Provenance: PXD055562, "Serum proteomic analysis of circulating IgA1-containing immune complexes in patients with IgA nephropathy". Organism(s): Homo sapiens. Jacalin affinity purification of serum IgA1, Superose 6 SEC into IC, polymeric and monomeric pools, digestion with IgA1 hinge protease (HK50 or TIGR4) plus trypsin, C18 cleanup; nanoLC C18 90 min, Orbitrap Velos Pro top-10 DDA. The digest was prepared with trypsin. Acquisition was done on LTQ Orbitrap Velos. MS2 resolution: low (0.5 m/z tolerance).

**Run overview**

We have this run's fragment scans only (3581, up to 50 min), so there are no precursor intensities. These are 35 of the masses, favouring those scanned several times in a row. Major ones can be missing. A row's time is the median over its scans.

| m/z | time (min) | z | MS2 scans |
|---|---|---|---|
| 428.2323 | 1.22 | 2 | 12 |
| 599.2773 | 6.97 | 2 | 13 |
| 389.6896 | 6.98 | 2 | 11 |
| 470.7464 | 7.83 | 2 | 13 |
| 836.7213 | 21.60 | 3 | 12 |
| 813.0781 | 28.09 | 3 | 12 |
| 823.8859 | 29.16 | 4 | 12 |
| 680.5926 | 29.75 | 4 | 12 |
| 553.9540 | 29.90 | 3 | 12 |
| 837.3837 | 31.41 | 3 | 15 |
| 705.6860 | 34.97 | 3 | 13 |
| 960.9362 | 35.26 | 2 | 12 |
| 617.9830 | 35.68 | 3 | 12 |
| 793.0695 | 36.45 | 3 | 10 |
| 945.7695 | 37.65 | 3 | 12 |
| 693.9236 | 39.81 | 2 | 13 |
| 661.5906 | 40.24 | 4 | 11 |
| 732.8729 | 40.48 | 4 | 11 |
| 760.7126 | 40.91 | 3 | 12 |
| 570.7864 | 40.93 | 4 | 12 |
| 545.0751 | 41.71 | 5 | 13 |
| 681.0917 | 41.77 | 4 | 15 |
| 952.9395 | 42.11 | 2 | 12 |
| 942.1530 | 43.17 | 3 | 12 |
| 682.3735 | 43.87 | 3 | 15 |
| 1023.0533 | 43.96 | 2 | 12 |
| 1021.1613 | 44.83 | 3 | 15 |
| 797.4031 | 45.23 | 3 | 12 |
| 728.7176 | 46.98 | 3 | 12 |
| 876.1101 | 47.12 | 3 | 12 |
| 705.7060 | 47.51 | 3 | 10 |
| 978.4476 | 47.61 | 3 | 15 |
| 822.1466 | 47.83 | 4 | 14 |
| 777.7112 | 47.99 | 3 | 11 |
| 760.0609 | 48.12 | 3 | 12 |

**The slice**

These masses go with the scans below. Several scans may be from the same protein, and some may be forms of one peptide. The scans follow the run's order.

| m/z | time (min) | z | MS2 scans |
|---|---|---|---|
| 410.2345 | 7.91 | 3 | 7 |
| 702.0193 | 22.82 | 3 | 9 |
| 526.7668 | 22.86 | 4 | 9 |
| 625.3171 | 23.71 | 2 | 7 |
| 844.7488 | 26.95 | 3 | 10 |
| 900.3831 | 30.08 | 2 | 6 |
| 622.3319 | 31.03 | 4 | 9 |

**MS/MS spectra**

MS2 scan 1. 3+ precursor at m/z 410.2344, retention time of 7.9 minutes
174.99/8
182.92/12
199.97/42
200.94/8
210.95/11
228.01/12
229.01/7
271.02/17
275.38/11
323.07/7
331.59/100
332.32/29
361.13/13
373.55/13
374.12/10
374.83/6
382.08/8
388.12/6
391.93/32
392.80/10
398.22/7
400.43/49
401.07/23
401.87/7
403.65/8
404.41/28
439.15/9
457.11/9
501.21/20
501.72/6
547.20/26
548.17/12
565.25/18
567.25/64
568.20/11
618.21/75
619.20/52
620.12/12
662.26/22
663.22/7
Candidate: ARPNKPGVYAR (firm, 98%)
Source protein: Apolipoprotein(a) (LPA, P08519)
Annotated peaks:
m/z 331.59: y6(2+)
m/z 567.25: b5
m/z 199.97: a2
m/z 404.41: precursor-18(3+)
m/z 662.26: y6
m/z 501.21: y9(2+)
m/z 565.25: y5
m/z 361.13: b7(2+)
m/z 228.01: b2
m/z 568.20: b5 iso1
m/z 439.15: b4
m/z 174.99: y1
m/z 663.22: y6 iso1

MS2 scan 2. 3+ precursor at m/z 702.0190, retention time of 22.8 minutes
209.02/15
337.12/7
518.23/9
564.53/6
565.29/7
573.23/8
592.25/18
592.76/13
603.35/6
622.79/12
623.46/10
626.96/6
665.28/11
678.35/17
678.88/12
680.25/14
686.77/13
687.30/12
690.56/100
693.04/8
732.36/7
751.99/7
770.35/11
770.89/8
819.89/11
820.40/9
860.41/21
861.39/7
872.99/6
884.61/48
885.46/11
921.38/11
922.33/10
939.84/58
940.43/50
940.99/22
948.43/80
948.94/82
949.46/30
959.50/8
Candidate: AHQEVNLESHVQEIEVSR (firm, 99%)
Source protein: Apolipoprotein(a) (LPA, P08519)
Annotated peaks:
m/z 948.94: y16(2+)
m/z 884.61: y15(2+)
m/z 860.41: y7
m/z 592.25: y10(2+)
m/z 209.02: b2
m/z 686.77: b12(2+)
m/z 622.79: b11(2+)
m/z 819.89: y14(2+)
m/z 921.38: b8
m/z 770.35: y13(2+)
m/z 959.50: y8
m/z 573.23: b10(2+)
m/z 861.39: y7 iso1
m/z 337.12: b3
m/z 565.29: b5
m/z 732.36: y6
m/z 603.35: y5

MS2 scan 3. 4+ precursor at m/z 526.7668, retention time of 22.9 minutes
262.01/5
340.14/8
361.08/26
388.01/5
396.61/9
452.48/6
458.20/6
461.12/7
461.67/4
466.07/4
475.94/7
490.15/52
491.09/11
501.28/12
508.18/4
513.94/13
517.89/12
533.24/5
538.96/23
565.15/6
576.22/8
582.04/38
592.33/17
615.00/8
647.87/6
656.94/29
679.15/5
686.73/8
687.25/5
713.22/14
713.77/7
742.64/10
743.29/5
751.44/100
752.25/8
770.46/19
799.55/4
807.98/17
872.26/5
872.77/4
Same neutral mass as scan 2, at another charge and at about the same time. Recurring here: that scan's b5, b12(2+), y10(2+) and y13(2+).
Candidate: AHQEVNLESHVQEIEVSR (firm, 99%)
Source protein: Apolipoprotein(a) (LPA, P08519)
Annotated peaks:
m/z 751.44: b13(2+)
m/z 490.15: y4
m/z 582.04: b15(3+)
m/z 656.94: y11(2+)
m/z 361.08: y3
m/z 538.96: b14(3+)
m/z 770.46: y13(2+)
m/z 592.33: y10(2+)
m/z 807.98: b14(2+)
m/z 713.22: y12(2+)
m/z 513.94: y13(3+)
m/z 501.28: b13(3+)
m/z 491.09: y4 iso1
m/z 742.64: b13-18(2+)
m/z 396.61: b7(2+)
m/z 340.14: b6(2+)
m/z 686.73: b12(2+)
m/z 565.15: b5
m/z 262.01: y2
m/z 679.15: b6
m/z 466.07: b4

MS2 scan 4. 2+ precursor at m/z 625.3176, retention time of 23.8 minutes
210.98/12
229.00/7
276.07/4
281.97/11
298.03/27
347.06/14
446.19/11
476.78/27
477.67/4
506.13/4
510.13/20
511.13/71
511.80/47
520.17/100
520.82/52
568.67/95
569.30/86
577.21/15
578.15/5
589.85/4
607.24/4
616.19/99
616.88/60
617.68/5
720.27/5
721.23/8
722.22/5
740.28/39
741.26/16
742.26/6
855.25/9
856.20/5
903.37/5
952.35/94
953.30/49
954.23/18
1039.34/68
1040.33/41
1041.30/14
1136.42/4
Candidate: LPSPDYMVTAR (firm, 99%)
Source protein: Apolipoprotein(a) (LPA, P08519)
Annotated peaks:
m/z 520.17: y9(2+)
m/z 616.19: precursor-18(2+)
m/z 568.67: y10(2+)
m/z 952.35: y8
m/z 1039.34: y9
m/z 953.30: y8 iso1
m/z 1040.33: y9 iso1
m/z 740.28: y6
m/z 298.03: b3
m/z 476.78: y8(2+)
m/z 510.13: b5
m/z 741.26: y6 iso1
m/z 577.21: y5
m/z 347.06: y3
m/z 210.98: b2
m/z 446.19: y4
m/z 855.25: y7
m/z 229.00: y2-17
m/z 903.37: b8
m/z 578.15: y5 iso1
m/z 856.20: y7 iso1
m/z 1136.42: y10

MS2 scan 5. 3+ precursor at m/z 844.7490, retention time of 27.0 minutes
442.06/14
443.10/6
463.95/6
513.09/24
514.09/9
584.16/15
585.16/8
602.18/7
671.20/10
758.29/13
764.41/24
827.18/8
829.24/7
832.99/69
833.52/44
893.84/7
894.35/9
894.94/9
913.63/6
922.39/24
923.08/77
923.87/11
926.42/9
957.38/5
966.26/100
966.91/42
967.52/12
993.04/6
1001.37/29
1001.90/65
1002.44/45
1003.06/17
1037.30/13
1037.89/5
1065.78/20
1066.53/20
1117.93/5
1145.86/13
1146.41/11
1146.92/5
Candidate: ELGCGAASGTPSGILYEPPAEKEQK (good, 90%)
Source protein: CD5 antigen-like (CD5L, O43866)
Annotated peaks:
m/z 966.26: y18(2+)
m/z 1001.90: y19(2+)
m/z 922.39: y17(2+)
m/z 513.09: b6-18
m/z 764.41: y23(3+)
m/z 1065.78: y21(2+)
m/z 584.16: b7-18
m/z 442.06: b5-18
m/z 1145.86: y23(2+)
m/z 1037.30: y20(2+)
m/z 671.20: b8-18
m/z 514.09: b6-18 iso1
m/z 894.35: y16(2+)
m/z 926.42: y8 or b11-18
m/z 585.16: b7-18 iso1
m/z 602.18: b7
m/z 913.63: y17-18(2+)
m/z 463.95: y8(2+)

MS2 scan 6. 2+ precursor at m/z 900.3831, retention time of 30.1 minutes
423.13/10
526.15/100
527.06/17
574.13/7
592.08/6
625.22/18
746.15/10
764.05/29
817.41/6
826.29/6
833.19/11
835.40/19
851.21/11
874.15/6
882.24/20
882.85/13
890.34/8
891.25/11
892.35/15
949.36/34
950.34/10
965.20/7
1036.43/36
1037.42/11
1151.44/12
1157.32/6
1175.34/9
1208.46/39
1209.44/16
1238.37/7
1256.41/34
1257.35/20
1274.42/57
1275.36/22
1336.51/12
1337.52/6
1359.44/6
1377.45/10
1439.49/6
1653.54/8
Candidate: GTDSCQGDSGGPLVCFEK (firm, 99%)
Source protein: Apolipoprotein(a) (LPA, P08519) (or a close relative)
Annotated peaks:
m/z 526.15: y4
m/z 1274.42: b14
m/z 1208.46: y12
m/z 1036.43: y10
m/z 949.36: y9
m/z 1256.41: b14-18
m/z 764.05: b8 or y15(2+)
m/z 1275.36: b14 iso1
m/z 1257.35: b14-18 iso1
m/z 835.40: y7
m/z 625.22: y5
m/z 527.06: y4 iso1
m/z 1209.44: y12 iso1
m/z 892.35: y8
m/z 1151.44: y11
m/z 1336.51: y13
m/z 851.21: b9
m/z 1037.42: y10 iso1
m/z 833.19: b9-18
m/z 423.13: y3
m/z 950.34: y9 iso1
m/z 746.15: b8-18
m/z 1377.45: b15
m/z 1175.34: b13
m/z 1653.54: b17
m/z 890.34: b10-18
m/z 574.13: b6-18
m/z 965.20: b11
m/z 1337.52: y13 iso1
m/z 592.08: b6
m/z 1359.44: b15-18
m/z 1439.49: y14
m/z 1157.32: b13-18
m/z 817.41: y7-18

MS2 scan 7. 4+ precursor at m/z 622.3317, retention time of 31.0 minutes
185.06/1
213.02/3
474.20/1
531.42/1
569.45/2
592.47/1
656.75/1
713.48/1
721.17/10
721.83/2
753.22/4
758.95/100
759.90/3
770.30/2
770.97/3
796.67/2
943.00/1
Candidate: VILGAHQEVNLESHVQEIEVSR (good, 90%)
Source protein: Apolipoprotein(a) (LPA, P08519)
Annotated peaks:
m/z 758.95: y20(3+)
m/z 721.17: y19(3+)
m/z 213.02: b2
m/z 770.30: y13(2+)

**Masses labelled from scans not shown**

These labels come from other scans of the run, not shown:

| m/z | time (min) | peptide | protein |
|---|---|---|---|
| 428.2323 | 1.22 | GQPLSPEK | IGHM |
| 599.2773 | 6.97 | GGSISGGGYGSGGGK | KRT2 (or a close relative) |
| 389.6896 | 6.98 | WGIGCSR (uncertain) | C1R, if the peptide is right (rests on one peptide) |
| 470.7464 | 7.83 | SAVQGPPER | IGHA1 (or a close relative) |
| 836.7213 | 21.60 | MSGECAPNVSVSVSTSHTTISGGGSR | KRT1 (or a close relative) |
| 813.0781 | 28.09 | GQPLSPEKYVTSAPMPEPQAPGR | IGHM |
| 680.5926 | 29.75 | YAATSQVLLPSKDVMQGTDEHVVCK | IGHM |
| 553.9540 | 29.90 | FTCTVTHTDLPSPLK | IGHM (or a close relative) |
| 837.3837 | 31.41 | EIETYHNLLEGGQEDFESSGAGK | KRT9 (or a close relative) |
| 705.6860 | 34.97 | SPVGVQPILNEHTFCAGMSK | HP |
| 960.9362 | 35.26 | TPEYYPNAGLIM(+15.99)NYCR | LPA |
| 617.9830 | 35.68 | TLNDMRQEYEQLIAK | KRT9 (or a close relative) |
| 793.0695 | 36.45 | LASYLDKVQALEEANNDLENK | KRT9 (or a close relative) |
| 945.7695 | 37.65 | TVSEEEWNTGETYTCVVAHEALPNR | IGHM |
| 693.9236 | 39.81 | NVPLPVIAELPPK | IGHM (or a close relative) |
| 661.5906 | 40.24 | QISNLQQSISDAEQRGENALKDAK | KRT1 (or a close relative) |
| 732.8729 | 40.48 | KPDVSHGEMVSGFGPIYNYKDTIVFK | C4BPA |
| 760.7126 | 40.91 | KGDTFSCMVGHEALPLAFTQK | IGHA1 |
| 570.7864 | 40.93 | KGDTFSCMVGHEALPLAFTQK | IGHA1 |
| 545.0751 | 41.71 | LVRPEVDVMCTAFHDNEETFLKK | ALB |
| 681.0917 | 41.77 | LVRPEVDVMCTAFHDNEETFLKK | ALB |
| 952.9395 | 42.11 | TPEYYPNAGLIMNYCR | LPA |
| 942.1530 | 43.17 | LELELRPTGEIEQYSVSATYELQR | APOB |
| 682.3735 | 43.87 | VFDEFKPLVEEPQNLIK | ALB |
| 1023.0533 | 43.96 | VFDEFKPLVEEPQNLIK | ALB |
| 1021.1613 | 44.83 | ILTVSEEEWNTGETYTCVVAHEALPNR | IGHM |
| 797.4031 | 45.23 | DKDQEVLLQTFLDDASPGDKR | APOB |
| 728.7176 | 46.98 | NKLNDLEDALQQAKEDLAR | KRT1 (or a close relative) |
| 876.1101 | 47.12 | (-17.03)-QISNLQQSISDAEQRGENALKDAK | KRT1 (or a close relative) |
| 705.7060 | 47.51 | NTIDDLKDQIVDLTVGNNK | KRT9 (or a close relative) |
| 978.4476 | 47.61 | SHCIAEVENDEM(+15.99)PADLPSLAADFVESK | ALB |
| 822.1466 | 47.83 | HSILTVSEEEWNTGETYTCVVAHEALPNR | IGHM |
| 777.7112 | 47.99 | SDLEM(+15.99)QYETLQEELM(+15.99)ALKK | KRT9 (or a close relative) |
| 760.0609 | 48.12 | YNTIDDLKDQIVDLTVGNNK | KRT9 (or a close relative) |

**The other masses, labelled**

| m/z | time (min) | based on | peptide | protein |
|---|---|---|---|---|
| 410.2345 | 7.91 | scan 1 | ARPNKPGVYAR | LPA |
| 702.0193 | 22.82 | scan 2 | AHQEVNLESHVQEIEVSR | LPA |
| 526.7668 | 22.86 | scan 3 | AHQEVNLESHVQEIEVSR | LPA |
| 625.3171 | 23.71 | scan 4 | LPSPDYMVTAR | LPA |
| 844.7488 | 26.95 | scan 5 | ELGCGAASGTPSGILYEPPAEKEQK | CD5L |
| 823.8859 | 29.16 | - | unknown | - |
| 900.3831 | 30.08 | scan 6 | GTDSCQGDSGGPLVCFEK | LPA (or a close relative) |
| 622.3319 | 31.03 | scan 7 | VILGAHQEVNLESHVQEIEVSR | LPA |

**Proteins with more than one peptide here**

- Scans 1, 2, 3, 4, 6 and 7: 5 peptides of Apolipoprotein(a) (LPA, P08519). These scans cover residues 1874-1895, 1925-1935, 1982-1999 and 2015-2025 of its 2040 residues. 1 of the peptides could also come from a close relative.